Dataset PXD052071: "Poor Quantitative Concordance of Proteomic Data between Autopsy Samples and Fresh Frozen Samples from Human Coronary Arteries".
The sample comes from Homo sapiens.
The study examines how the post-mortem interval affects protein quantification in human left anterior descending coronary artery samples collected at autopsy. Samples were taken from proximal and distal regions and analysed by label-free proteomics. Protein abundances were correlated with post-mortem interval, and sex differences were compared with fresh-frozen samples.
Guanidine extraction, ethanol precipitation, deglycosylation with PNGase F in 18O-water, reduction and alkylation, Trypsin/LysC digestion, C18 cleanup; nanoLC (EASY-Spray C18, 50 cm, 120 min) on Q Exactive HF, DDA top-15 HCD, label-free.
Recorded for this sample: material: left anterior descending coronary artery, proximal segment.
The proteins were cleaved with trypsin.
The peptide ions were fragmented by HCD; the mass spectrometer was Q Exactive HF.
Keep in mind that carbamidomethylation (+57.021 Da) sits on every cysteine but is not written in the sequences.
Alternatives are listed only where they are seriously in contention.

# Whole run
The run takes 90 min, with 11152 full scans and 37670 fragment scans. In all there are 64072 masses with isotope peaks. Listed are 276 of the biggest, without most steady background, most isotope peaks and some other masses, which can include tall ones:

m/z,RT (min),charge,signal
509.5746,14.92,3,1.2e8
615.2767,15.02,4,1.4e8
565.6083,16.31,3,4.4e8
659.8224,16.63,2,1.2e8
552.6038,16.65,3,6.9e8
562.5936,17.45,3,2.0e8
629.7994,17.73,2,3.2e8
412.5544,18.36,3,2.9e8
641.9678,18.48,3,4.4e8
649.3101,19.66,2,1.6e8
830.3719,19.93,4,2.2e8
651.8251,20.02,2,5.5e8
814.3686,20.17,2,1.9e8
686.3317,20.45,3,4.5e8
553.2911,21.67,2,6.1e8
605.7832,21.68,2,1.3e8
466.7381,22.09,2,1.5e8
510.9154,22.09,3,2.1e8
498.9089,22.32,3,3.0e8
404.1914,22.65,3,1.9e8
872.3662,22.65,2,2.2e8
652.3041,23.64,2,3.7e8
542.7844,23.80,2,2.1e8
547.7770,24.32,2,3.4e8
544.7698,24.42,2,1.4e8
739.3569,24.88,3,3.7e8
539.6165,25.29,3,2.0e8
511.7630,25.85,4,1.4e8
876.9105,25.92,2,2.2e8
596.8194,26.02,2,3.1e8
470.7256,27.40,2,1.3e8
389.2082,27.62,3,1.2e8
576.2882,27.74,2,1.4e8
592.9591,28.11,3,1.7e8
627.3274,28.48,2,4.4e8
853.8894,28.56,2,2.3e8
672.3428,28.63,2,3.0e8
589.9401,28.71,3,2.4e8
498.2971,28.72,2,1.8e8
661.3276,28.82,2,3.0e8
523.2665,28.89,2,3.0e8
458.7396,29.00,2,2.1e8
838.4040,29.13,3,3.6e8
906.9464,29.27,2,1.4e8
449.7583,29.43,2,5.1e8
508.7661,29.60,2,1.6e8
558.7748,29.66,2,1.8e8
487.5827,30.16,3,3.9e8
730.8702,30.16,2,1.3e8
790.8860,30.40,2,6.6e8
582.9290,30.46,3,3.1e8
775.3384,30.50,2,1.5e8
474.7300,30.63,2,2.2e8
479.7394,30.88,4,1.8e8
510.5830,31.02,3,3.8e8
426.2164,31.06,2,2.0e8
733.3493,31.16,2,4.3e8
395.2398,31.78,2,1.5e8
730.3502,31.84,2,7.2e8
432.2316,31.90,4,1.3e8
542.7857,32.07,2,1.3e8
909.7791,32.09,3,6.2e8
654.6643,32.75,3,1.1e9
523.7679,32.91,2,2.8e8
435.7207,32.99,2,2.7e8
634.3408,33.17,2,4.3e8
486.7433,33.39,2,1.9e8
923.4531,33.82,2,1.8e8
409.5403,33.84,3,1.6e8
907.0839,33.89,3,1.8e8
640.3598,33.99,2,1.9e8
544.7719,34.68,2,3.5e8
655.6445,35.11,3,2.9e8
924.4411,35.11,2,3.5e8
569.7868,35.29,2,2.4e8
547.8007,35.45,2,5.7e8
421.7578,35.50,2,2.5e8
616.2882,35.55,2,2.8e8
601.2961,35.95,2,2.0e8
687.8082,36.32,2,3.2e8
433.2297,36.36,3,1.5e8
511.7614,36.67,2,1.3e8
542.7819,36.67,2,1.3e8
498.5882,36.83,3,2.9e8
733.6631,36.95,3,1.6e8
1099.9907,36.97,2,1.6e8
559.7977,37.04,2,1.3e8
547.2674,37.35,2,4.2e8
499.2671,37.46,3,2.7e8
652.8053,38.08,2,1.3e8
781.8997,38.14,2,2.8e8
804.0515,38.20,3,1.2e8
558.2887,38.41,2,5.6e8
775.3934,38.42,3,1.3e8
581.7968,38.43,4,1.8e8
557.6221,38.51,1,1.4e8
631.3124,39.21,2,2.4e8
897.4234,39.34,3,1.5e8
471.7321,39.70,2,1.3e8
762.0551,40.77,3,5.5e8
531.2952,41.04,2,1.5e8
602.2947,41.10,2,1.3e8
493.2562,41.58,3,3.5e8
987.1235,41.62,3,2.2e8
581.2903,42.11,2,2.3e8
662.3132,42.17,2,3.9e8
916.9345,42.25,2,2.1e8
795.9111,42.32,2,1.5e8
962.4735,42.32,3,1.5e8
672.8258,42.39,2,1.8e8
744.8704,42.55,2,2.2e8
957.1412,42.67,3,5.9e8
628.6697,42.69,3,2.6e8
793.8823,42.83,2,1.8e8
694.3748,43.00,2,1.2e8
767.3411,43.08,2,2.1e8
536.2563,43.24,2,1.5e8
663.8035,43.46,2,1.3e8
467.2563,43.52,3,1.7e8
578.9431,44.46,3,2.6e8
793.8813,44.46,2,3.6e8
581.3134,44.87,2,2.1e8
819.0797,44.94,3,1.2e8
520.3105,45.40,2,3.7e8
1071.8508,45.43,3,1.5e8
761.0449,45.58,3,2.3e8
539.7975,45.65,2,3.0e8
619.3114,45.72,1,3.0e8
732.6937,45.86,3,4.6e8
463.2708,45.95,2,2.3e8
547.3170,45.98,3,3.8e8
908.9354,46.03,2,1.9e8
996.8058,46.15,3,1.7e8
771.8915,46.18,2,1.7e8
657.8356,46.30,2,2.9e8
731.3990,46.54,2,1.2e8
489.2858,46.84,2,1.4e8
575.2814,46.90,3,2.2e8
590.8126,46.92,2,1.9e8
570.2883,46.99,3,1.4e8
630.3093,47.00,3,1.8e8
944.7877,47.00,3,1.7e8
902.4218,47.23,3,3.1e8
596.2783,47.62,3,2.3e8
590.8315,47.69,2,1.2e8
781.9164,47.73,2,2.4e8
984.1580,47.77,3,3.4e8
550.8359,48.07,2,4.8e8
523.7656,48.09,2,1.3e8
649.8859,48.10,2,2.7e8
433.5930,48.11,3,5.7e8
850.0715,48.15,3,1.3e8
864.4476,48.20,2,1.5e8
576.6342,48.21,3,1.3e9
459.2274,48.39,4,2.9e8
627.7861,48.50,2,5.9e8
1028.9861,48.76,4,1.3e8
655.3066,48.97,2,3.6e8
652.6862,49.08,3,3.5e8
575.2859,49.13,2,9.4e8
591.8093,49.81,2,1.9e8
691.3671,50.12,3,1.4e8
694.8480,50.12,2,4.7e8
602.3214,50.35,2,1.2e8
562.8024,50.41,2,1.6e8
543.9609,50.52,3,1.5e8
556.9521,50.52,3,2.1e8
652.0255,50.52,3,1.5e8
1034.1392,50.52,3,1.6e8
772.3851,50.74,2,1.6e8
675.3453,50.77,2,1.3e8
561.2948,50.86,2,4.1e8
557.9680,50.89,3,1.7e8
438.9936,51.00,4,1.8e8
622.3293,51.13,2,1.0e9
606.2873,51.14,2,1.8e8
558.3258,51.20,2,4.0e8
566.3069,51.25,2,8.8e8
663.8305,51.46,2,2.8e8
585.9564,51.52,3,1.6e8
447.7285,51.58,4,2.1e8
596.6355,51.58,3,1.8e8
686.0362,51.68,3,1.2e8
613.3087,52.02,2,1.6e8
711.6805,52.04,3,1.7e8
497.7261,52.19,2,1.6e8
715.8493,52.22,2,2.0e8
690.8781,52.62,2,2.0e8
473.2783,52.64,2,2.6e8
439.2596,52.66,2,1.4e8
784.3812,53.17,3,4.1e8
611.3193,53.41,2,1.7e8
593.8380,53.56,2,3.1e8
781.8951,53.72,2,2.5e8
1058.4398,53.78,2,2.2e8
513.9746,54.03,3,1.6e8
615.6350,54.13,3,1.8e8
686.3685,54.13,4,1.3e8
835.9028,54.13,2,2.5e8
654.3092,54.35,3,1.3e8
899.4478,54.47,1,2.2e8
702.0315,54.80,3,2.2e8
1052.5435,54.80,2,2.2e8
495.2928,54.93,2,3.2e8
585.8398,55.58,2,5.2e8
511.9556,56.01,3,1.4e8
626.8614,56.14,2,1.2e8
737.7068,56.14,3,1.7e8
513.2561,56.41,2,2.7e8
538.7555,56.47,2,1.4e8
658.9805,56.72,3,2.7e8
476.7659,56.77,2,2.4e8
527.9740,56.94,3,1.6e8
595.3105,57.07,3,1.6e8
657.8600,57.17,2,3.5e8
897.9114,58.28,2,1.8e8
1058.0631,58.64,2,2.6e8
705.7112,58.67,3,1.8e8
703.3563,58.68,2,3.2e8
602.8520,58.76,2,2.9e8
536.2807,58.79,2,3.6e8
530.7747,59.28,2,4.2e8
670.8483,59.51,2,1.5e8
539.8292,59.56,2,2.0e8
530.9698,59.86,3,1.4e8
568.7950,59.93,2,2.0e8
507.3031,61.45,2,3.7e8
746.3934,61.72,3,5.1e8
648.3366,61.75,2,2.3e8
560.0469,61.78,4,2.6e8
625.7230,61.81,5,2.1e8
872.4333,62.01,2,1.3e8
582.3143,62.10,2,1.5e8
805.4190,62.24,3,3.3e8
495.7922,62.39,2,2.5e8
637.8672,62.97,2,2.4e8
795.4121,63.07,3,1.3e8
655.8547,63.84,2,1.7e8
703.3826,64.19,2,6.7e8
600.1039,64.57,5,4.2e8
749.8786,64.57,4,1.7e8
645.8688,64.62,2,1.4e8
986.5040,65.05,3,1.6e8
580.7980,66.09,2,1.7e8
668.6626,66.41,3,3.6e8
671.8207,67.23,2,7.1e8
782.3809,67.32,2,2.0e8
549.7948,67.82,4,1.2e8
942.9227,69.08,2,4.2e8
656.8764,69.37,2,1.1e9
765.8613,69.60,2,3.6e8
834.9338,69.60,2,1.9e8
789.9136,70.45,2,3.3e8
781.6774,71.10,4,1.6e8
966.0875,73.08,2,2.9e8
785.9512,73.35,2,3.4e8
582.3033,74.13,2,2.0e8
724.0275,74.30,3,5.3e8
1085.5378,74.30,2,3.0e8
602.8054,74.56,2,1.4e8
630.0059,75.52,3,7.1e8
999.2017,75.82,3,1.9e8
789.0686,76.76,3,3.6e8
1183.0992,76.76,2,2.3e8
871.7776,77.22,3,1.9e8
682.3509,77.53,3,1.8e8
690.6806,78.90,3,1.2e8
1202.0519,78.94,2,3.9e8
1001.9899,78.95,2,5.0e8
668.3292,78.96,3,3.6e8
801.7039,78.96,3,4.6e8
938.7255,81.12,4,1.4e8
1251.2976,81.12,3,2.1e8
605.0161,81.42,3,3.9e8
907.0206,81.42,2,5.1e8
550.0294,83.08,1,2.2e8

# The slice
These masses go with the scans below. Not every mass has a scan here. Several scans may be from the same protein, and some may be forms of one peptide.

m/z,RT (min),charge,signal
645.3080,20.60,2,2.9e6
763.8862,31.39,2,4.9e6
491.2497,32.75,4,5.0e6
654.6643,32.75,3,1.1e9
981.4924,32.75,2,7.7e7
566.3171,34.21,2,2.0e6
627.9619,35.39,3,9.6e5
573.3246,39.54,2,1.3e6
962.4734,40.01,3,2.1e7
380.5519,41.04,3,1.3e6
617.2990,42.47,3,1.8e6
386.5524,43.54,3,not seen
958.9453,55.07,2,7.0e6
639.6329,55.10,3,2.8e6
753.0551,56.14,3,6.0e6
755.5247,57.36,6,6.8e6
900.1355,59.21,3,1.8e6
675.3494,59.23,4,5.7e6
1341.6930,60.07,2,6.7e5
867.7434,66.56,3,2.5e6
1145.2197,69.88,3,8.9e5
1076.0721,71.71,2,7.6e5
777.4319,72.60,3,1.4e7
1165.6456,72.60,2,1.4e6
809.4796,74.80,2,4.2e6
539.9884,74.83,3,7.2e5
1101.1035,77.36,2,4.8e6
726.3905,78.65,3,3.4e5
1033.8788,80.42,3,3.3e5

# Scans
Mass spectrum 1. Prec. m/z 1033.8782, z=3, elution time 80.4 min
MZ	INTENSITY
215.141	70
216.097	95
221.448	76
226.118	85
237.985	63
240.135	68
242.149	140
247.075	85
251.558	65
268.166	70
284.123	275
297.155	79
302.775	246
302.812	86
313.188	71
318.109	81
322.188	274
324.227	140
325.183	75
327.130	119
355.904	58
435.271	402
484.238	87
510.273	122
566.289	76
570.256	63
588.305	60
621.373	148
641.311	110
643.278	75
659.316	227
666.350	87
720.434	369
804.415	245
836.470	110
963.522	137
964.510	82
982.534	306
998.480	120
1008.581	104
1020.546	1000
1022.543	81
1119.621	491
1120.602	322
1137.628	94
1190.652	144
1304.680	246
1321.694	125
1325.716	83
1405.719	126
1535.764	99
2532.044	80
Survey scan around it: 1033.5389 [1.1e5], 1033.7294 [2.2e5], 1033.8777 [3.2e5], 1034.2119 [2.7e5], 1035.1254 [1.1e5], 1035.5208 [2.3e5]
Possible peptides: {"LAQGSAMPILPAN[Deamidated]LSVETNAVGQDVSVLFR via the M+1 peak": 0.75, "LAQGSAMPILPANLSVETNAVGQDVSVLFR via the M+2 peak": 0.05, "LAQGSAMPILPANLSVETN[Deamidated]AVGQDVSVLFR via the M+1 peak": 0.05}
Protein: Chondroitin sulfate proteoglycan 4 (CSPG4, Q6UVK1)
Ion assignments (first sequence):
ion	m/z
y2	322.19
y3	435.27
y5	621.37
y6	720.43
y8	963.52
y9	1020.55
y10	1119.62
y11	1190.65
y12	1304.68
y13	1405.72
y25^2+	1321.69
b3	313.19
b7	659.32
b10	982.53
b6-H2O	510.27
b7-H2O	641.31
b10-H2O	964.51
TN internal	216.10
PAN[Deamidated] internal	284.12
PIL internal	324.23
PAN[Deamidated]LS internal	484.24

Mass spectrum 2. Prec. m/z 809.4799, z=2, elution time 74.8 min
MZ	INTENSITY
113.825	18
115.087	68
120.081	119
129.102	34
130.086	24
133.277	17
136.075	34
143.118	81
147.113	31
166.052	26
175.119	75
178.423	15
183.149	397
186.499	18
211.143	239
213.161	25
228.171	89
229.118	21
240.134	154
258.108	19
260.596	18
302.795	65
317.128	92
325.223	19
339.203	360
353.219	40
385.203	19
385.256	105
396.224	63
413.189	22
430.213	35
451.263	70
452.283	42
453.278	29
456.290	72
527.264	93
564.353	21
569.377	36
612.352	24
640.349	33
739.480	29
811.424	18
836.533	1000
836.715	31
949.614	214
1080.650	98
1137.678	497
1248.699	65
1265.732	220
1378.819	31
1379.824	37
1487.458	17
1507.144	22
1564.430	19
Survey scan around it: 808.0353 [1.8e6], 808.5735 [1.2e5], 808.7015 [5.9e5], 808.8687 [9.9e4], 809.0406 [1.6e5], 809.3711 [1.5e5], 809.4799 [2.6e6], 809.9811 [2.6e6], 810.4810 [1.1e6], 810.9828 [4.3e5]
Possible peptides: {"AAPLQGMLPGLLAPLR": 0.99}
Protein: Collagen alpha-3(VI) chain (COL6A3, P12111)
Ion assignments:
ion	m/z
y1	175.12
y3	385.26
y4	456.29
y5	569.38
y7	739.48
y8	836.53
y9	949.61
y10	1080.65
y11	1137.68
y12	1265.73
y13	1378.82
b3	240.13
b4	353.22
y12-NH3	1248.70
a2	115.09
a4	325.22
PL-CO internal	183.15
PL internal	211.14
QGM internal	317.13
PLQ internal	339.20
PLQG internal	396.22
LQGM internal	430.21
PGLLA internal	452.28
PLQGM internal	527.26
PLQGML internal	640.35
y13 M+1	1379.82

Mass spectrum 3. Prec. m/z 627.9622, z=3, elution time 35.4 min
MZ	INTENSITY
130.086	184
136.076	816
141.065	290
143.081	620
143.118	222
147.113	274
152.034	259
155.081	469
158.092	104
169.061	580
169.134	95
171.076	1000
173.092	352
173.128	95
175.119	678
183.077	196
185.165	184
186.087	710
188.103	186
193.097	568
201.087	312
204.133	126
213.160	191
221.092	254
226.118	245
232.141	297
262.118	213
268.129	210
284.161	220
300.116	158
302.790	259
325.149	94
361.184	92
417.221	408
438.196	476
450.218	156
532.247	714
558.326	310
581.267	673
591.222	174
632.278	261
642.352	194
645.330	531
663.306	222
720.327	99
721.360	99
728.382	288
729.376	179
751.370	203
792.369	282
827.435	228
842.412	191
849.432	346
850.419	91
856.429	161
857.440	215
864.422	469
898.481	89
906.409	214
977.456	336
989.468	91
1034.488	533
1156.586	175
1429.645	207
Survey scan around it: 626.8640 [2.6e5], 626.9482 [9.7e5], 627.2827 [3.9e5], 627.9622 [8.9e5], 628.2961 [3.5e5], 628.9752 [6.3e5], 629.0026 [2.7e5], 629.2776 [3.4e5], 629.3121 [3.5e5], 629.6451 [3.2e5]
Possible peptides: {"GQP[Oxidation]GPP[Oxidation]GPQGP[Oxidation]P[Oxidation]GIGYEGR": 0.60}
Protein: Collagen alpha-1(XVIII) chain (COL18A1, P39060), if the peptide is right
Ion assignments:
ion	m/z
y1	175.12
y2	232.14
y3	361.18
y5	581.27
y7	751.37
y8	864.42
y9	977.46
y10	1034.49
y14	1429.65
y16^2+	792.37
b2	186.09
b8	720.33
b2-NH3	169.06
a2	158.09
P[Oxidation]GP internal	268.13
P[Oxidation]GI internal	284.16
GPP[Oxidation]G internal	325.15
P[Oxidation]GPP[Oxidation]G internal	438.20
Y immonium	136.08

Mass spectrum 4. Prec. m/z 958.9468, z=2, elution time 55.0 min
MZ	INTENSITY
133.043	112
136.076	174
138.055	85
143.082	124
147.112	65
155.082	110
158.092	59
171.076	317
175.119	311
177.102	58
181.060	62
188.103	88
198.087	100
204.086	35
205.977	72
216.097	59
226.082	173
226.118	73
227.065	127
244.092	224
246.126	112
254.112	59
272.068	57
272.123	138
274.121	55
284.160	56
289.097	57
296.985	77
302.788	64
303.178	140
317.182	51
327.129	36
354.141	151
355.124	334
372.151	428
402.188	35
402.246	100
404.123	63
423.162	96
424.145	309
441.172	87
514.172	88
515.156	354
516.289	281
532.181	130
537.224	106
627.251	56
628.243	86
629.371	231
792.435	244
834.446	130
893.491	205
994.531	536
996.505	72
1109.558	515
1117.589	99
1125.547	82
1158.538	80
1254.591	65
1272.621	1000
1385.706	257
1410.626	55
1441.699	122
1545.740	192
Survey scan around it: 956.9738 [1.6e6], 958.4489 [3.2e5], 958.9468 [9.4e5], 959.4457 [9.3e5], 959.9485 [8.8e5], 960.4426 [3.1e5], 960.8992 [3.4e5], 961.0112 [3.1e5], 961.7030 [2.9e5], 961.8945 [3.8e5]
Possible peptides: {"QDQCIYN[Deamidated]TTYLNVQR": 0.99}
Protein: Alpha-1-acid glycoprotein 1 (ORM1, P02763)
Ion assignments:
ion	m/z
y1	175.12
y2	303.18
y3	402.25
y4	516.29
y5	629.37
y6	792.44
y7	893.49
y8	994.53
y9	1109.56
y10	1272.62
y11	1385.71
y12	1545.74
b2	244.09
b3	372.15
b4	532.18
y1-NH3	158.09
b2-H2O	226.08
b2-NH3	227.07
b3-H2O	354.14
b3-NH3	355.12
b4-H2O	514.17
b4-NH3	515.16
b5-H2O	627.25
b5-NH3	628.24
a2	216.10
CI-CO internal	246.13
CI internal	274.12
QC internal	289.10
DQC internal	404.12
C(cam) immonium	133.04
Y immonium	136.08

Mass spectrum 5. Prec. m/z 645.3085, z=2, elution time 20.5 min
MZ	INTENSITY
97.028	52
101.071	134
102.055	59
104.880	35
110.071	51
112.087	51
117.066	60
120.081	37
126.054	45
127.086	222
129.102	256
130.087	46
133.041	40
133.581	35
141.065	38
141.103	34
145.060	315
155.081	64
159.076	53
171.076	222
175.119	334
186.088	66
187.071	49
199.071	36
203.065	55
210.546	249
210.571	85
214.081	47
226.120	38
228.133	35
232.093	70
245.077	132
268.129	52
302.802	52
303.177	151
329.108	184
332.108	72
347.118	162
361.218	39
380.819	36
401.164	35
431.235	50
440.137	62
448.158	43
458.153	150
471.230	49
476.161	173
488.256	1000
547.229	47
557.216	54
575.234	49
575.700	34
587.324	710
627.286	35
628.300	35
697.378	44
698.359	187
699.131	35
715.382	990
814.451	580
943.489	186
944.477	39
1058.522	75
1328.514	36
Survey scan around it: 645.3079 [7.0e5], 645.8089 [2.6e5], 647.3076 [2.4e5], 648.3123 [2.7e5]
Possible peptides: {"SGSDEVQVGQQR": 0.99}
Protein: Complement C3 (C3, P01024)
Ion assignments:
ion	m/z
y1	175.12
y2	303.18
y3	431.24
y4	488.26
y5	587.32
y6	715.38
y7	814.45
y8	943.49
y9	1058.52
b2	145.06
b3	232.09
b4	347.12
b5	476.16
b6	575.23
y4-NH3	471.23
y6-NH3	698.36
b3-H2O	214.08
b4-H2O	329.11
b5-H2O	458.15
b6-H2O	557.22
a2	117.07
GQ internal	186.09
SD internal	203.07
VQ internal	228.13
DE internal	245.08
SDE internal	332.11
Q immonium	101.07
E immonium	102.06
R-NH3 immonium	112.09

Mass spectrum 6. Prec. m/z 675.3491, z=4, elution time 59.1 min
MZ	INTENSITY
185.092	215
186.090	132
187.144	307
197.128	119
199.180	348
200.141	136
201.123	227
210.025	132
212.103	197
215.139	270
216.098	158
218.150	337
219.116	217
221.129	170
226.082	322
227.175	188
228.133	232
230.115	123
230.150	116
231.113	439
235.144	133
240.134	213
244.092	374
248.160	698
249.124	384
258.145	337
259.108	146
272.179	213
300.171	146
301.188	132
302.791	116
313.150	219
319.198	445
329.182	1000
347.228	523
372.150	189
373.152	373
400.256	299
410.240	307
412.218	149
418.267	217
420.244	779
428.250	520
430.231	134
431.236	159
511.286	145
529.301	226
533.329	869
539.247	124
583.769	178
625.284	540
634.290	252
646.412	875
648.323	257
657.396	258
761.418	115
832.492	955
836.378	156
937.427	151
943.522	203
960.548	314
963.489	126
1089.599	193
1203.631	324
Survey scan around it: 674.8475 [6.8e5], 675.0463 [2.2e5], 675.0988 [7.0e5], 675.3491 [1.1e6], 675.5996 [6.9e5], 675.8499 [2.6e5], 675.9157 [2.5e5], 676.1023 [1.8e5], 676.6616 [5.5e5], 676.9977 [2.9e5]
Possible peptides: {"M[Oxidation]VSHHN[Deamidated]LTTGATLINEQWLLTTAK via the M+2 peak": 0.90}
Protein: Haptoglobin (HP, P00738) (or a close relative)
Ion assignments:
ion	m/z
y2	218.15
y3	319.20
y4	420.24
y5	533.33
y6	646.41
y7	832.49
y8	960.55
y9	1089.60
y10	1203.63
b7	836.38
b8	937.43
b8^3+	313.15
b11^2+	583.77
b12^2+	634.29
y2-H2O	200.14
y2-NH3	201.12
y3-H2O	301.19
y8-NH3	943.52
b10-H2O^2+	539.25
b12-H2O^2+	625.28
a2	219.12
TGA-H2O internal	212.10
TGA internal	230.12
NEQ internal	372.15

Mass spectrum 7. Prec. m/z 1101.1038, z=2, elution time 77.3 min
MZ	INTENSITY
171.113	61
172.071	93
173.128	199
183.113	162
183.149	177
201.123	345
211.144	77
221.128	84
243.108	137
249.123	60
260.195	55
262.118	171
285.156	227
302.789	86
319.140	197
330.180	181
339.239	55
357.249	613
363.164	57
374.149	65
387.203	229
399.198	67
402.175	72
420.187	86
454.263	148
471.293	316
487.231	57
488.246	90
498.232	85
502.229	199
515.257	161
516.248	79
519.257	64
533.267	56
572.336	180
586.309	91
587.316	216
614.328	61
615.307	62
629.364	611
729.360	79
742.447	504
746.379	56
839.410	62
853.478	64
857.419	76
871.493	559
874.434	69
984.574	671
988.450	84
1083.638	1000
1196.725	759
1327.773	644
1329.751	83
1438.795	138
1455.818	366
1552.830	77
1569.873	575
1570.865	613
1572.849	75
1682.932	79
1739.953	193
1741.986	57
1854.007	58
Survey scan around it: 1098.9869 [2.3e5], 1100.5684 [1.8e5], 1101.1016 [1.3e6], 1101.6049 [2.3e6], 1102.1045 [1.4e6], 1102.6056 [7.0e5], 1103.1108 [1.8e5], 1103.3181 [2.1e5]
Possible peptides: {"VTFNGLNQMIVIELGTNPLK": 0.99}
Protein: Decorin (DCN, P07585)
Ion assignments:
ion	m/z
y2	260.20
y3	357.25
y4	471.29
y5	572.34
y6	629.36
y7	742.45
y8	871.49
y9	984.57
y10	1083.64
y11	1196.73
y12	1327.77
y13	1455.82
y14	1569.87
y15	1682.93
y16	1739.95
y17	1854.01
b2	201.12
b5	519.26
b7	746.38
b8	874.43
b14	1572.85
y3-H2O	339.24
y4-NH3	454.26
y8-H2O	853.48
y13-NH3	1438.80
y14-NH3	1552.83
b2-H2O	183.11
b3-H2O	330.18
b5-NH3	502.23
b6-H2O	614.33
b6-NH3	615.31
b7-NH3	729.36
b8-NH3	857.42
b9-NH3	988.45
a2	173.13
GL internal	171.11
NG internal	172.07
PL-CO internal	183.15
PL internal	211.14
TF-CO internal	221.13
NQ internal	243.11
TF internal	249.12
FN internal	262.12
NGL internal	285.16
FNG internal	319.14
TFN internal	363.16
NQM internal	374.15
NGLN internal	399.20
TFNG internal	420.19
LNQM internal	487.23
y14 M+1	1570.87

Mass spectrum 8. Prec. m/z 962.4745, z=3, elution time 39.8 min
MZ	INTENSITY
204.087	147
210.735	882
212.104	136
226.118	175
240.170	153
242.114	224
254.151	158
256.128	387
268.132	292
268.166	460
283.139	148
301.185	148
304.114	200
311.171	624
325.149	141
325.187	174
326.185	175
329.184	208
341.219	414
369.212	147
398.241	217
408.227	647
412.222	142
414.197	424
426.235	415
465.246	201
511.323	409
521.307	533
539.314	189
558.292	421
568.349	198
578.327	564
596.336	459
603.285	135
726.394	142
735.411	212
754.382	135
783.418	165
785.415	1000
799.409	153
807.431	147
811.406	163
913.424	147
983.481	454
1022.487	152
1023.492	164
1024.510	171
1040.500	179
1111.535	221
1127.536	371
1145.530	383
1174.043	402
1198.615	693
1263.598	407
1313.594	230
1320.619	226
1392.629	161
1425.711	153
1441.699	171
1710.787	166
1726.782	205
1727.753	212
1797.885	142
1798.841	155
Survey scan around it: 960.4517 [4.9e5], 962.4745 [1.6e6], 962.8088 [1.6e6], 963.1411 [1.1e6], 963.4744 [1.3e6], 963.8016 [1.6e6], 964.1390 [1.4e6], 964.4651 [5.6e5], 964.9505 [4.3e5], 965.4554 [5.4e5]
Possible peptides: {"GLTGPIGPP[Oxidation]GPAGAP[Oxidation]GDKGESGP[Oxidation]SGPAGPTGAR": 0.25, "GLTGPIGPP[Oxidation]GPAGAP[Oxidation]GDKGESGPSGP[Oxidation]AGPTGAR": 0.05}
Protein: Collagen alpha-1(I) chain (COL1A1, P02452), if the peptide is right
Ion assignments (first sequence):
ion	m/z
y6	558.29
y8	726.39
y9	783.42
y11	983.48
y12	1040.50
y13	1127.54
y15	1313.59
y16	1441.70
y19	1726.78
y26^2+	1145.53
y27^2+	1174.04
b4	329.18
b5	426.24
b6	539.31
b7	596.34
b31^2+	1320.62
y12-H2O	1022.49
y12-NH3	1023.49
b3-H2O	254.15
b4-H2O	311.17
b5-H2O	408.23
b6-H2O	521.31
b7-H2O	578.33
a4	301.19
a6	511.32
GPA internal	226.12
GAP[Oxidation] internal	242.11
TGP internal	256.13
GPI internal	268.17
GPAG internal	283.14
GPP[Oxidation]G internal	325.15
GPIG internal	325.19
LTGP internal	369.21
P[Oxidation]GDK internal	414.20

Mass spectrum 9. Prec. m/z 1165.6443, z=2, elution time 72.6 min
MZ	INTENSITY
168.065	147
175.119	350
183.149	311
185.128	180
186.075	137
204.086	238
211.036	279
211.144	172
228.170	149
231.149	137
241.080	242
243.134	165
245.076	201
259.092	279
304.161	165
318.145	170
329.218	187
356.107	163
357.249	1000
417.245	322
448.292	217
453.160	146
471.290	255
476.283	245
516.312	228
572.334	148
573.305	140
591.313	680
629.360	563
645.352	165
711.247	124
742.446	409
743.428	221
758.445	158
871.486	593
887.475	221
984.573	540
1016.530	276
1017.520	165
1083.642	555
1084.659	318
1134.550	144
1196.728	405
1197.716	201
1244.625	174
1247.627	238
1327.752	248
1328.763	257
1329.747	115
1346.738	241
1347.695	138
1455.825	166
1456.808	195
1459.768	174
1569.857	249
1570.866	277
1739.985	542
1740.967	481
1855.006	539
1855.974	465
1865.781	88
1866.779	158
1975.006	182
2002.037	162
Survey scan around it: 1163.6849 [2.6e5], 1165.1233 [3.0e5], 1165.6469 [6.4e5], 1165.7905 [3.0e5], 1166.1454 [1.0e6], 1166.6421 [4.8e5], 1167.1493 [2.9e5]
Against scan 7, this peptide measures about 129.08 Da heavier. Recurring here: that scan's y8, y9, y10, y11, y12, y13, y14 and y16.
Possible peptides: {"KVTFN[Deamidated]GLNQMIVIELGTNPLK": 0.98}
Protein: Decorin (DCN, P07585)
Ion assignments:
ion	m/z
y3	357.25
y4	471.29
y5	572.33
y6	629.36
y7	742.45
y8	871.49
y9	984.57
y10	1083.64
y11	1196.73
y12	1327.75
y13	1455.83
y14	1569.86
y16	1739.99
y17	1855.01
y18	2002.04
b2	228.17
b3	329.22
b4	476.28
b5	591.31
b10	1134.55
b11	1247.63
b12	1346.74
b2-NH3	211.14
b5-H2O	573.31
b16-H2O	1740.97
a4	448.29
IE internal	243.13
y12 M+1	1328.76
y14 M+1	1570.87

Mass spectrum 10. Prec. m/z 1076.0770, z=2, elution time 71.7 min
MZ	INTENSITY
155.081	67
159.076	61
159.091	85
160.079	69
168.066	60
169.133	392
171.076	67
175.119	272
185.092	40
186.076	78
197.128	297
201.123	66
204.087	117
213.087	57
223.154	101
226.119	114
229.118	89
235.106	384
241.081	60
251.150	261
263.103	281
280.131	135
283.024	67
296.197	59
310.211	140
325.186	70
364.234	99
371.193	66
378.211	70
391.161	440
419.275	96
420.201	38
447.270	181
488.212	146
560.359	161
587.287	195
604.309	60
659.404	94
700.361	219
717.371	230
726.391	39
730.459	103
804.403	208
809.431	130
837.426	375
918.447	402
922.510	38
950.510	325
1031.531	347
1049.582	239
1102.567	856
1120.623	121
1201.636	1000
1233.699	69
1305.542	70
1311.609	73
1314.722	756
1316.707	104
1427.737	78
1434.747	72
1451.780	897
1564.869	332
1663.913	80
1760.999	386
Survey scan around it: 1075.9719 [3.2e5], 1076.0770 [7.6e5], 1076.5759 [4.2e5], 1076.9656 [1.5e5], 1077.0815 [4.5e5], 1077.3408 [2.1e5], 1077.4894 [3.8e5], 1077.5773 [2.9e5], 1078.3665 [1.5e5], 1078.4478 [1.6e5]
Possible peptides: {"DFQPVLHLVALNSPLSGGMR": 0.99}
Protein: Collagen alpha-1(XVIII) chain (COL18A1, P39060)
Ion assignments:
ion	m/z
y1	175.12
y4	420.20
y7	717.37
y8	804.40
y9	918.45
y10	1031.53
y11	1102.57
y12	1201.64
y13	1314.72
y14	1451.78
y14^2+	726.39
y15	1564.87
y16	1663.91
y17	1761.00
b2	263.10
b3	391.16
b4	488.21
b5	587.29
b6	700.36
b7	837.43
b8	950.51
b9	1049.58
b10	1120.62
b11	1233.70
a2	235.11
a7	809.43
a8	922.51
PV-CO internal	169.13
SP internal	185.09
PV internal	197.13
LS internal	201.12
LH-CO internal	223.15
QP internal	226.12
LH internal	251.15
PVL internal	310.21
QPV internal	325.19
LHL internal	364.23
PVLH internal	447.27
PVLHL internal	560.36

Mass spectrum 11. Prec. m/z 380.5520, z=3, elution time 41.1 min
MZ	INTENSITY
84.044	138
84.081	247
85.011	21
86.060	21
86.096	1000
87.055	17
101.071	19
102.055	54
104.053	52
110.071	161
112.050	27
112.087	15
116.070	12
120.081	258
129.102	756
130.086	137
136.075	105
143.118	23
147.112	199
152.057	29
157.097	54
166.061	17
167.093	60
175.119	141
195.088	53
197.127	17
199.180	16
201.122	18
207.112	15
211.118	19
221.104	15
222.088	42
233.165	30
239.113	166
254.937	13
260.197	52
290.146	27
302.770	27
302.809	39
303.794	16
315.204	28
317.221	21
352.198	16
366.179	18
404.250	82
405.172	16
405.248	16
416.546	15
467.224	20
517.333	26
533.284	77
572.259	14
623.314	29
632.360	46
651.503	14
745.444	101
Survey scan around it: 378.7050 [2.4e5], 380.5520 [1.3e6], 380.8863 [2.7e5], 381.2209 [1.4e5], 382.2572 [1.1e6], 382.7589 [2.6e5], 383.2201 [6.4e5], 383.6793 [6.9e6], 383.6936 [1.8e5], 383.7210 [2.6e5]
Possible peptides: {"GVTHLN[Deamidated]ISGLK": 0.99}
Protein: Prolow-density lipoprotein receptor-related protein 1 (LRP1, Q07954)
Ion assignments:
ion	m/z
y1	147.11
y2	260.20
y3	317.22
y4	404.25
y5	517.33
y6	632.36
y7	745.44
b2	157.10
b6	623.31
y1-NH3	130.09
a2	129.10
VT internal	201.12
TH-CO internal	211.12
TH-H2O internal	221.10
TH internal	239.11
THL internal	352.20
HLN[Deamidated] internal	366.18
THLN[Deamidated] internal	467.22
K-NH3 immonium	84.08
L/I immonium	86.10
H immonium	110.07

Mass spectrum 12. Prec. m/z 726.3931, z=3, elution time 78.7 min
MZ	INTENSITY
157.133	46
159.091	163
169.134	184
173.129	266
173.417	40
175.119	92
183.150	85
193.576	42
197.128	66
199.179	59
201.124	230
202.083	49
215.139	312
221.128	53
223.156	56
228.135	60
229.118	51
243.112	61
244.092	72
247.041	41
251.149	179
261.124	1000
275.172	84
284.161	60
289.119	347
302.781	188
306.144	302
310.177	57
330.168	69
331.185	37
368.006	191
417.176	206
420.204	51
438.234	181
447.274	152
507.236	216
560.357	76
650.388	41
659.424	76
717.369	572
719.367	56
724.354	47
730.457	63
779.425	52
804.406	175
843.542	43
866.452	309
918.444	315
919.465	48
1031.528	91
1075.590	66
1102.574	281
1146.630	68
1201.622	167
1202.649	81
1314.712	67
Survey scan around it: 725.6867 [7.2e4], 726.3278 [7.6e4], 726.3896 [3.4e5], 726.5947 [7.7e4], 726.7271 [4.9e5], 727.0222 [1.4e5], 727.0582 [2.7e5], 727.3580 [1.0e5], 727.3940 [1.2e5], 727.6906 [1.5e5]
Relative to scan 10, the neutral mass is about 26.02 Da heavier. The peaks in common include scan 10's y4, y7, y8, y9, y10, y11, y12 and y13. Shifted by that mass: that scan's b2 to 289.12, b3 to 417.18, b9 to 1075.59, b10 to 1146.63.
Possible peptides: {"[Delta:H(2)C(2)]-DFQPVLHLVALNSPLSGGMR": 0.85}
Protein: Collagen alpha-1(XVIII) chain (COL18A1, P39060)
Ion assignments:
ion	m/z
y1	175.12
y4	420.20
y5	507.24
y7	717.37
y8	804.41
y9	918.44
y10	1031.53
y11	1102.57
y12	1201.62
y13	1314.71
b2	289.12
b3	417.18
b9	1075.59
b10	1146.63
b14^2+	779.43
a2	261.12
PV-CO internal	169.13
LS-CO internal	173.13
PV internal	197.13
LS internal	201.12
NS internal	202.08
LH-CO internal	223.16
LN internal	228.14
LH internal	251.15
PVLH internal	447.27
PVLHL internal	560.36
PVLHLV internal	659.42

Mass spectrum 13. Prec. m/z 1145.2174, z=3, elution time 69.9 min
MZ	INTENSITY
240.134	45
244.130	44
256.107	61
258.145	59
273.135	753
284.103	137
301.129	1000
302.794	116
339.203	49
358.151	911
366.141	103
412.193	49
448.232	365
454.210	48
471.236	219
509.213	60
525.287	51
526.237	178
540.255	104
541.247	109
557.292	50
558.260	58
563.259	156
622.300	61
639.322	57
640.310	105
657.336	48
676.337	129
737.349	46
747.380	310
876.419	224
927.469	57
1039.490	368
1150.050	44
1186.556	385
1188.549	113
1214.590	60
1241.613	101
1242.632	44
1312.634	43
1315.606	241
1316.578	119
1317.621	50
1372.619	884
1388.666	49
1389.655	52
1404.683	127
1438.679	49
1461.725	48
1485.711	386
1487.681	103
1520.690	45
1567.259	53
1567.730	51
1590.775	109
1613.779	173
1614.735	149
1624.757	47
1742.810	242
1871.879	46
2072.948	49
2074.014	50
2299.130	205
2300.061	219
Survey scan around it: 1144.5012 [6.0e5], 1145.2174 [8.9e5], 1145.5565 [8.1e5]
Possible peptides: {"NWGLSVYADKPETTKEQLGEFYEALDCLR via the M+1 peak": 0.40, "NWGLSVYADKPETTKEQ[Deamidated]LGEFYEALDCLR": 0.10}
Protein: Alpha-1-acid glycoprotein 1 (ORM1, P02763), if the peptide is right
Ion assignments (first sequence):
ion	m/z
y3	448.23
y4	563.26
y5	676.34
y6	747.38
y7	876.42
y8	1039.49
y9	1186.56
y10	1315.61
y11	1372.62
y12	1485.71
y13	1613.78
y14	1742.81
y19	2299.13
y19^2+	1150.05
y23^2+	1388.67
b2	301.13
b3	358.15
b4	471.24
b5	558.26
b6	657.34
b13	1461.73
b2-NH3	284.10
b4-NH3	454.21
b5-H2O	540.26
b5-NH3	541.25
b6-H2O	639.32
b6-NH3	640.31
b11-NH3	1214.59
a2	273.14
KE-H2O internal	240.13
DK internal	244.13
KE internal	258.15
PETTK internal	557.29

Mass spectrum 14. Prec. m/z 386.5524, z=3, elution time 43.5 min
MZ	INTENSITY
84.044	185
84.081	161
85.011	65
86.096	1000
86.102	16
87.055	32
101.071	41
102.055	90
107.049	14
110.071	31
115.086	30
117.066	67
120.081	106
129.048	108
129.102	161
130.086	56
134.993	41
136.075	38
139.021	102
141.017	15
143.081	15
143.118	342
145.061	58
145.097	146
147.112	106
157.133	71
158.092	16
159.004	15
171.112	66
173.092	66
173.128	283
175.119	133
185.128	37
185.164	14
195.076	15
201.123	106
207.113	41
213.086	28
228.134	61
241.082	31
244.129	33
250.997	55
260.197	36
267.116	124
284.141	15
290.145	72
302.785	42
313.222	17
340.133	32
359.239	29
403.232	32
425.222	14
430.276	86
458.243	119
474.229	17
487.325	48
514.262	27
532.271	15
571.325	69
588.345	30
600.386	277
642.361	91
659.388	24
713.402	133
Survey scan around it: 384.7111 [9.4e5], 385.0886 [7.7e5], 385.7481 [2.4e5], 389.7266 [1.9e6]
Possible peptides: {"GLWTLAAQAAR": 0.95}
Protein: 5-taurinomethyluridine-[tRNA] synthase subunit GTPB3, mitochondrial (GTPBP3, Q969Y2)
Ion assignments:
ion	m/z
y1	175.12
b2	171.11
b4	458.24
b5	571.33
b6	642.36
b7	713.40
y1-NH3	158.09
a2	143.12
Q-NH3 immonium	84.04
L/I immonium	86.10
Q immonium	101.07

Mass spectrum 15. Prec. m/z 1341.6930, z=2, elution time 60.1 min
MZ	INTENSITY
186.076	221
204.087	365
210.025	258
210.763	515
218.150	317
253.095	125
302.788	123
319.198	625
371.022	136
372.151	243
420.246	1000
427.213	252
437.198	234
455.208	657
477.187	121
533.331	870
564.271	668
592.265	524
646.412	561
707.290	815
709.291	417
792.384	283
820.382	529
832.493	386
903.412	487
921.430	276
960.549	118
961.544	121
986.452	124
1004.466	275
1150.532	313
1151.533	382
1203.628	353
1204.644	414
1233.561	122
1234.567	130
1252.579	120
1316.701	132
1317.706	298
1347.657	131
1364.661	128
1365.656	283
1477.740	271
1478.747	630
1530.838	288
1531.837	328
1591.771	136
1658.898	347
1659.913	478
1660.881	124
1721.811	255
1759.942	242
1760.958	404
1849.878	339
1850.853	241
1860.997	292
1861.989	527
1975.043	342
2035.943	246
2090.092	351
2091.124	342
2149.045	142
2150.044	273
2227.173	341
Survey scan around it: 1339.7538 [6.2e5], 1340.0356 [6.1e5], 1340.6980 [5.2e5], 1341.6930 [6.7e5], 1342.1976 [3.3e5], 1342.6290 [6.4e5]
Possible peptides: {"MVSHHN[Deamidated]LTTGATLINEQWLLTTAK via the M+2 peak": 0.90}
Protein: Haptoglobin (HP, P00738) (or a close relative)
Ion assignments:
ion	m/z
y2	218.15
y3	319.20
y4	420.25
y5	533.33
y6	646.41
y7	832.49
y8	960.55
y10	1203.63
y11	1316.70
y13	1530.84
y15	1658.90
y16	1759.94
y17	1861.00
b4	455.21
b5	592.27
b6	707.29
b7	820.38
b8	921.43
b11	1150.53
b13	1364.66
b14	1477.74
b15	1591.77
b4-H2O	437.20
b8-H2O	903.41
b9-H2O	1004.47
b12-H2O	1233.56
b12-NH3	1234.57
b13-NH3	1347.66
a4	427.21
a5	564.27
a7	792.38
HN[Deamidated] internal	253.10
NEQ internal	372.15
b11 M+1	1151.53
y11 M+1	1317.71
b13 M+1	1365.66
b14 M+1	1478.75
y13 M+1	1531.84
y15 M+1	1659.91
y16 M+1	1760.96
y17 M+1	1861.99

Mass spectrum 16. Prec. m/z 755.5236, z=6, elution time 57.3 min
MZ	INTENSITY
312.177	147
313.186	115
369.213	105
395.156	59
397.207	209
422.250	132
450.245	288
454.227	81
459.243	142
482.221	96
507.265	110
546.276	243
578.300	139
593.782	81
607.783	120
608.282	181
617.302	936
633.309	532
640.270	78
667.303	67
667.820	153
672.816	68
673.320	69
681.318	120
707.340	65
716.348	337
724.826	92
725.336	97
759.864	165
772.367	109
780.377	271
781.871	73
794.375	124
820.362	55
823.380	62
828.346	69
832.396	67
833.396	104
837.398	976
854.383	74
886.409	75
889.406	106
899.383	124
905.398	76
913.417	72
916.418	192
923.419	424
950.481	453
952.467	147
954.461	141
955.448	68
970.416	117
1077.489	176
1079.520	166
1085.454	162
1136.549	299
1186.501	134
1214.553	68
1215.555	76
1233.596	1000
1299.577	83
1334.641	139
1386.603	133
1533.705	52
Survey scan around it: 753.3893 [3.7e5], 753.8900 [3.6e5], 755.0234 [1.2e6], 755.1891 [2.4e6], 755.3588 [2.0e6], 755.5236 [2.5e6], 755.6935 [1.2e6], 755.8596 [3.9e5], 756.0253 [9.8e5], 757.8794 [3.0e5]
Possible peptides: no peptide assigned

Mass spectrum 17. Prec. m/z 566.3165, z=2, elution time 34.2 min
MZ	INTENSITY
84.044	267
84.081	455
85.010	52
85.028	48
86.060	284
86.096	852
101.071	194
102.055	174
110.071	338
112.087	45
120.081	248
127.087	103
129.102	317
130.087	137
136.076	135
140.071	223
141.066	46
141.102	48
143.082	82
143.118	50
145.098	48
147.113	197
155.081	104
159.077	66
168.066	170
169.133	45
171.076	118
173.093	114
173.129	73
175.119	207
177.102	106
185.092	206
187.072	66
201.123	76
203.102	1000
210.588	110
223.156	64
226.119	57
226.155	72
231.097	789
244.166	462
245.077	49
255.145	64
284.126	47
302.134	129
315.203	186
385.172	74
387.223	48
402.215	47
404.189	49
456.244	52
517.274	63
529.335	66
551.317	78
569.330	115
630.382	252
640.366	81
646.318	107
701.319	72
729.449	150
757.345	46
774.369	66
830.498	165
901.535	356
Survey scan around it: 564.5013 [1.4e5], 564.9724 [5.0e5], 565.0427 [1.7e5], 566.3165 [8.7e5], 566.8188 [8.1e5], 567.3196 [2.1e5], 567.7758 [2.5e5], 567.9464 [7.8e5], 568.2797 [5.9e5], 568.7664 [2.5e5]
Possible peptides: {"TEATVTTLAPK": 0.99}
Protein: Isoform 4 of Target of Nesh-SH3 (ABI3BP, Q7Z7G0-4)
Ion assignments:
ion	m/z
y1	147.11
y2	244.17
y3	315.20
y5	529.34
y6	630.38
y7	729.45
y8	830.50
y9	901.54
b2	231.10
b3	302.13
y1-H2O	129.10
y1-NH3	130.09
y2-H2O	226.16
b3-H2O	284.13
b4-H2O	385.17
a2	203.10
AT-CO internal	145.10
AT-H2O internal	155.08
AT internal	173.09
TV-CO internal	173.13
TV internal	201.12
TTLA internal	387.22
E-H2O immonium	84.04
K-NH3 immonium	84.08
L/I immonium	86.10
E immonium	102.06

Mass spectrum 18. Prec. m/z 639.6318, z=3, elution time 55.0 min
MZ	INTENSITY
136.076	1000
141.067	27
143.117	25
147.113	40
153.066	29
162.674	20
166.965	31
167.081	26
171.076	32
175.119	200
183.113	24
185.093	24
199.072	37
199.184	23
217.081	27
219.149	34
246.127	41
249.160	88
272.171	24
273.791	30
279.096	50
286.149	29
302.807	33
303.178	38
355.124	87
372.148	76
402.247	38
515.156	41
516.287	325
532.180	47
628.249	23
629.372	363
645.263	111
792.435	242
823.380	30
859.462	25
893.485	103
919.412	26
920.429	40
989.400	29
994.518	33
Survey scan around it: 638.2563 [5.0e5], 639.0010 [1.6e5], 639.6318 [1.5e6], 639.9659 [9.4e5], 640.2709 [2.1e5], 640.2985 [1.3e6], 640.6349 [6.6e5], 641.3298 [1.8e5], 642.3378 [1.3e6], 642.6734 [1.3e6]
The same neutral mass as scan 4, in a different charge state and at about the same time. The peaks in common include that scan's y1, y2, y3, y4, y5, y6, y7 and y8.
Possible peptides: {"QDQCIYN[Deamidated]TTYLNVQR": 0.80, "QDQCIYNTTYLNVQR via the M+1 peak": 0.05}
Protein: Alpha-1-acid glycoprotein 1 (ORM1, P02763)
Ion assignments (first sequence):
ion	m/z
y1	175.12
y2	303.18
y3	402.25
y4	516.29
y5	629.37
y6	792.44
y7	893.49
y8	994.52
b3	372.15
b4	532.18
b5	645.26
y2-NH3	286.15
b3-NH3	355.12
b4-NH3	515.16
b5-NH3	628.25
N[Deamidated]T-H2O internal	199.07
N[Deamidated]T internal	217.08
YN[Deamidated] internal	279.10
Y immonium	136.08

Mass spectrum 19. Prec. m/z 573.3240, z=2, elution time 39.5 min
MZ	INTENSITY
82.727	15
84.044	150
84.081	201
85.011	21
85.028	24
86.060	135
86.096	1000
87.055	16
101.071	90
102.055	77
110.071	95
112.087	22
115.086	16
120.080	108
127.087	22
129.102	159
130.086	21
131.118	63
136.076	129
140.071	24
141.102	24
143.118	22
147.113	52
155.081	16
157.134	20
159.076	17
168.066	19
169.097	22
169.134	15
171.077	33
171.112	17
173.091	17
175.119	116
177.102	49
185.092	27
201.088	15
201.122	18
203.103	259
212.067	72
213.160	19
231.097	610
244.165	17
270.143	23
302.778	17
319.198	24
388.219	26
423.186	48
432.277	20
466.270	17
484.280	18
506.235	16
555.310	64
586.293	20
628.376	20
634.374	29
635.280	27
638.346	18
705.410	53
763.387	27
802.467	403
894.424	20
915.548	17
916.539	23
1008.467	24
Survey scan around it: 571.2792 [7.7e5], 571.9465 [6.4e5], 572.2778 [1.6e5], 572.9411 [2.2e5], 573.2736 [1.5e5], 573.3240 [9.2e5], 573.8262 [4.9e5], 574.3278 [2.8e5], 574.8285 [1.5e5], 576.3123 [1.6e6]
Possible peptides: {"TEIPATTLATK": 0.99}
Protein: Isoform 4 of Target of Nesh-SH3 (ABI3BP, Q7Z7G0-4)
Ion assignments:
ion	m/z
y1	147.11
y3	319.20
y4	432.28
y6	634.37
y7	705.41
y8	802.47
y9	915.55
b2	231.10
y1-H2O	129.10
y1-NH3	130.09
a2	203.10
PA-CO internal	141.10
AT-H2O internal	155.08
PA internal	169.10
AT internal	173.09
PAT internal	270.14
PATTLA internal	555.31
E-H2O immonium	84.04
K-NH3 immonium	84.08
L/I immonium	86.10
E immonium	102.06

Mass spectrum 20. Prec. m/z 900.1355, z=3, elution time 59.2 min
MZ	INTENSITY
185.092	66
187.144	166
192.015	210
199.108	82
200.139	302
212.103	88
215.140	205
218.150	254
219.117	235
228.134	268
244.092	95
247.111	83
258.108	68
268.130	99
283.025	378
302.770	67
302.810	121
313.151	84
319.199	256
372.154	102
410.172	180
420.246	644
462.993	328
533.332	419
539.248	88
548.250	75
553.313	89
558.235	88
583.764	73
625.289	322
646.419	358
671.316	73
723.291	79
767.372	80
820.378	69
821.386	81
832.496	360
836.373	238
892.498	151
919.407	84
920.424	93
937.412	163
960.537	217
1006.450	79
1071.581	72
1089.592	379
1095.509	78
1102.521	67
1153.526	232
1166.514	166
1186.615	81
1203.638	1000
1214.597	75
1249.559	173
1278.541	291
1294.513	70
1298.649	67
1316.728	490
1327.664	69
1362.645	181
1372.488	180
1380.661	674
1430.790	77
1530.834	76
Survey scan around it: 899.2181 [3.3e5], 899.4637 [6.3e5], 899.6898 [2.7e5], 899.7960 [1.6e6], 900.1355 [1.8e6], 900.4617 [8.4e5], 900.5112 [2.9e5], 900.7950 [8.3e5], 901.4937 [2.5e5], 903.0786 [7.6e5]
Possible peptides: {"M[Oxidation]VSHHN[Deamidated]LTTGATLINEQWLLTTAK via the M+2 peak": 0.90}
Protein: Haptoglobin (HP, P00738) (or a close relative)
Ion assignments:
ion	m/z
y2	218.15
y3	319.20
y4	420.25
y5	533.33
y6	646.42
y7	832.50
y8	960.54
y9	1089.59
y10	1203.64
y11	1316.73
y13	1530.83
b2	247.11
b6	723.29
b7	836.37
b8	937.41
b10	1095.51
b10^2+	548.25
b11	1166.51
b11^2+	583.76
b13	1380.66
y2-H2O	200.14
y9-H2O	1071.58
y10-NH3	1186.62
b7-NH3^2+	410.17
b8-H2O	919.41
b10-H2O^2+	539.25
b12-H2O	1249.56
b12-H2O^2+	625.29
b13-H2O	1362.65
a2	219.12
LT-CO internal	187.14
LT internal	215.14
IN internal	228.13
NE internal	244.09
EQ internal	258.11
NEQ internal	372.15
NEQW internal	558.24

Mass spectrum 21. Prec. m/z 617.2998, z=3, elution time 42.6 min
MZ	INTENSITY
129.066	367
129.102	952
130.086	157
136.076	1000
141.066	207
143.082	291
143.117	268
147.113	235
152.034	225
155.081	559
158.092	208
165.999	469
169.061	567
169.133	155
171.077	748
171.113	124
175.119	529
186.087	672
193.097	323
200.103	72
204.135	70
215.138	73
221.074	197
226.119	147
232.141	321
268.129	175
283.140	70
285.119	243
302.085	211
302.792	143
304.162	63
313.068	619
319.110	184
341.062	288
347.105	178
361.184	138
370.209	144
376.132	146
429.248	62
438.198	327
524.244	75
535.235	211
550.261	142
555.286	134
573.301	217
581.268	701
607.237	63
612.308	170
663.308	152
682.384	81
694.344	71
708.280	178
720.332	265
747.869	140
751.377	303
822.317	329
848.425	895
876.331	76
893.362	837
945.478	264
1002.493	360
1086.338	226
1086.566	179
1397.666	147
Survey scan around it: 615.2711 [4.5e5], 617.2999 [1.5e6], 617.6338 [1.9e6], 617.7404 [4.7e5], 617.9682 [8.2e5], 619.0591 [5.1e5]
Possible peptides: {"GQP[Oxidation]GPP[Oxidation]GPQGPPGIGYEGR": 0.60}
Protein: Collagen alpha-1(XVIII) chain (COL18A1, P39060), if the peptide is right
Ion assignments:
ion	m/z
y1	175.12
y2	232.14
y3	361.18
y4	524.24
y5	581.27
y6	694.34
y7	751.38
y8	848.43
y9	945.48
y10	1002.49
y14	1397.67
y15^2+	747.87
b2	186.09
b8	720.33
b2-NH3	169.06
a2	158.09
P[Oxidation]GP internal	268.13
GPQ internal	283.14
P[Oxidation]GPP[Oxidation]G internal	438.20
PP[Oxidation]GPQG internal	550.26
Y immonium	136.08

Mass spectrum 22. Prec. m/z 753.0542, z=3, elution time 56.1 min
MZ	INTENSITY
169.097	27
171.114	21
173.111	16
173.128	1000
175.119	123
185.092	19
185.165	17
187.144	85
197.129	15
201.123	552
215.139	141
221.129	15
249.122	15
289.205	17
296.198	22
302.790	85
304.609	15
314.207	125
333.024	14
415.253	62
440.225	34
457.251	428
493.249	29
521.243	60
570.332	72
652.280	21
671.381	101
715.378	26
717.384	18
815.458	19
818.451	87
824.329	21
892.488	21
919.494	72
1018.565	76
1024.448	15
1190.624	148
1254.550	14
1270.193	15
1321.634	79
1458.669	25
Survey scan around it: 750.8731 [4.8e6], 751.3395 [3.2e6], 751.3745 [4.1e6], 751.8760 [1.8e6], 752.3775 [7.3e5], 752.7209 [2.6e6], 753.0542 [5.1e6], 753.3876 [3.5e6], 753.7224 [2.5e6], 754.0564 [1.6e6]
Possible peptides: {"TVLTPATNHMGN[Deamidated]VTFTIPANR via the M+1 peak": 0.90}
Protein: Complement C3 (C3, P01024)
Ion assignments:
ion	m/z
y1	175.12
y4	457.25
y5	570.33
y6	671.38
y7	818.45
y8	919.49
y9	1018.57
y11	1190.62
b2	201.12
b3	314.21
b4	415.25
y4-NH3	440.23
b3-H2O	296.20
a2	173.13
PA internal	169.10
LT-CO internal	187.14
LT-H2O internal	197.13
LT internal	215.14
TF-CO internal	221.13
TF internal	249.12
PATNH internal	521.24

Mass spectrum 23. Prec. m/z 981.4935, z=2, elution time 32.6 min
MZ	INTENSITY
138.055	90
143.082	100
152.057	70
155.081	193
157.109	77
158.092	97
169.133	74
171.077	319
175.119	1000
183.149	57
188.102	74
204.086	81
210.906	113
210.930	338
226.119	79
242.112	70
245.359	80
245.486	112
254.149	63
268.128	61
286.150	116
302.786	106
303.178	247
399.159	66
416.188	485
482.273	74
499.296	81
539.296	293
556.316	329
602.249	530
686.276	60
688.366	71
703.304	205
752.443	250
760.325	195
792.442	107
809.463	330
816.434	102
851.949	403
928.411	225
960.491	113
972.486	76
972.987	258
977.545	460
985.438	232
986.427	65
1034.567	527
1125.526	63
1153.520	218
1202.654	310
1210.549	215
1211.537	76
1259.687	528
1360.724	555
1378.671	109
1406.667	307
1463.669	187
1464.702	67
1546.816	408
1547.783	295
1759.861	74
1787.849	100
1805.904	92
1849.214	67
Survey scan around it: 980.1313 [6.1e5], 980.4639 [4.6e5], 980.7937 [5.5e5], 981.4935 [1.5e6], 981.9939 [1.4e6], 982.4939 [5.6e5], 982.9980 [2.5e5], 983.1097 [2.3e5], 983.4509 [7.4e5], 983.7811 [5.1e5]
Possible peptides: {"SGDRGETGPAGPAGPVGPVGAR": 0.99}
Protein: Collagen alpha-1(I) chain (COL1A1, P02452)
Ion assignments:
ion	m/z
y1	175.12
y3	303.18
y5	499.30
y6	556.32
y8	752.44
y9	809.46
y11	977.55
y12	1034.57
y14	1202.65
y15	1259.69
y16	1360.72
y18	1546.82
y19^2+	851.95
b4	416.19
b6	602.25
b7	703.30
b8	760.33
b10	928.41
b11	985.44
b13	1153.52
b14	1210.55
b16	1406.67
b17	1463.67
b21	1787.85
y1-H2O	157.11
y1-NH3	158.09
y3-NH3	286.15
y5-NH3	482.27
y6-NH3	539.30
y9-NH3	792.44
b4-NH3	399.16
b7-NH3	686.28
a13	1125.53
a16	1378.67
a21	1759.86
precursor-H2O^2+	972.49
precursor-NH3^2+	972.99
GP internal	155.08
GPA internal	226.12
GPV internal	254.15

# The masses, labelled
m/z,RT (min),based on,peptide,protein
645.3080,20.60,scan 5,SGSDEVQVGQQR,C3
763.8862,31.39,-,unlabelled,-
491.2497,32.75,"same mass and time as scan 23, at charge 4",SGDRGETGPAGPAGPVGPVGAR,COL1A1
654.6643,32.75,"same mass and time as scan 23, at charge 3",SGDRGETGPAGPAGPVGPVGAR,COL1A1
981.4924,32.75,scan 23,SGDRGETGPAGPAGPVGPVGAR,COL1A1
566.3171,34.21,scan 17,TEATVTTLAPK,ABI3BP
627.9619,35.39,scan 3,GQP[Oxidation]GPP[Oxidation]GPQGP[Oxidation]P[Oxidation]GIGYEGR (uncertain),"COL18A1, if the peptide is right"
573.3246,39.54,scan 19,TEIPATTLATK,ABI3BP
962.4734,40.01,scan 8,GLTGPIGPP[Oxidation]GPAGAP[Oxidation]GDKGESGP[Oxidation]SGPAGPTGAR (only a guess),"COL1A1, if the peptide is right"
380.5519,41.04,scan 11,GVTHLN[Deamidated]ISGLK,LRP1
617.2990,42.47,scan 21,GQP[Oxidation]GPP[Oxidation]GPQGPPGIGYEGR (uncertain),"COL18A1, if the peptide is right"
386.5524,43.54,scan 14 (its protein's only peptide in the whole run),GLWTLAAQAAR,GTPBP3 (rests on one peptide)
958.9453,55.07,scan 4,QDQCIYN[Deamidated]TTYLNVQR,ORM1
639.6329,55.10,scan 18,QDQCIYN[Deamidated]TTYLNVQR (uncertain),ORM1
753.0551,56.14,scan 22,TVLTPATNHMGN[Deamidated]VTFTIPANR via the M+1 peak,C3
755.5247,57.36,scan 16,unlabelled,-
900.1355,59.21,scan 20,M[Oxidation]VSHHN[Deamidated]LTTGATLINEQWLLTTAK via the M+2 peak,HP (or a close relative)
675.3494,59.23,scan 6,M[Oxidation]VSHHN[Deamidated]LTTGATLINEQWLLTTAK via the M+2 peak,HP (or a close relative)
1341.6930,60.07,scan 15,MVSHHN[Deamidated]LTTGATLINEQWLLTTAK via the M+2 peak,HP (or a close relative)
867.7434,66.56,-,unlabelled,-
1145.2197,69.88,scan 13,NWGLSVYADKPETTKEQLGEFYEALDCLR via the M+1 peak (only a guess),"ORM1, if the peptide is right"
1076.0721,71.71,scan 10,DFQPVLHLVALNSPLSGGMR,COL18A1
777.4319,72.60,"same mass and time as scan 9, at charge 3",KVTFN[Deamidated]GLNQMIVIELGTNPLK,DCN
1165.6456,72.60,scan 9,KVTFN[Deamidated]GLNQMIVIELGTNPLK,DCN
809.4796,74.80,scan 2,AAPLQGMLPGLLAPLR,COL6A3
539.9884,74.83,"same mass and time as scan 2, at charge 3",AAPLQGMLPGLLAPLR,COL6A3
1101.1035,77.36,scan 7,VTFNGLNQMIVIELGTNPLK,DCN
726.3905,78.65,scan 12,[Delta:H(2)C(2)]-DFQPVLHLVALNSPLSGGMR,COL18A1
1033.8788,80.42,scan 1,LAQGSAMPILPAN[Deamidated]LSVETNAVGQDVSVLFR via the M+1 peak (uncertain),CSPG4

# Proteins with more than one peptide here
- Scans 5 and 22: 2 peptides of Complement C3 (C3, P01024). These scans cover residues 74-94 and 1571-1582 of its 1663 residues.
- Scans 7 and 9: 2 peptides of Decorin (DCN, P07585). These scans cover residues 167-187 of its 359 residues.
- Scans 17 and 19: 2 peptides of Isoform 4 of Target of Nesh-SH3 (ABI3BP, Q7Z7G0-4). These scans cover residues 16-26 and 134-144 of its 784 residues.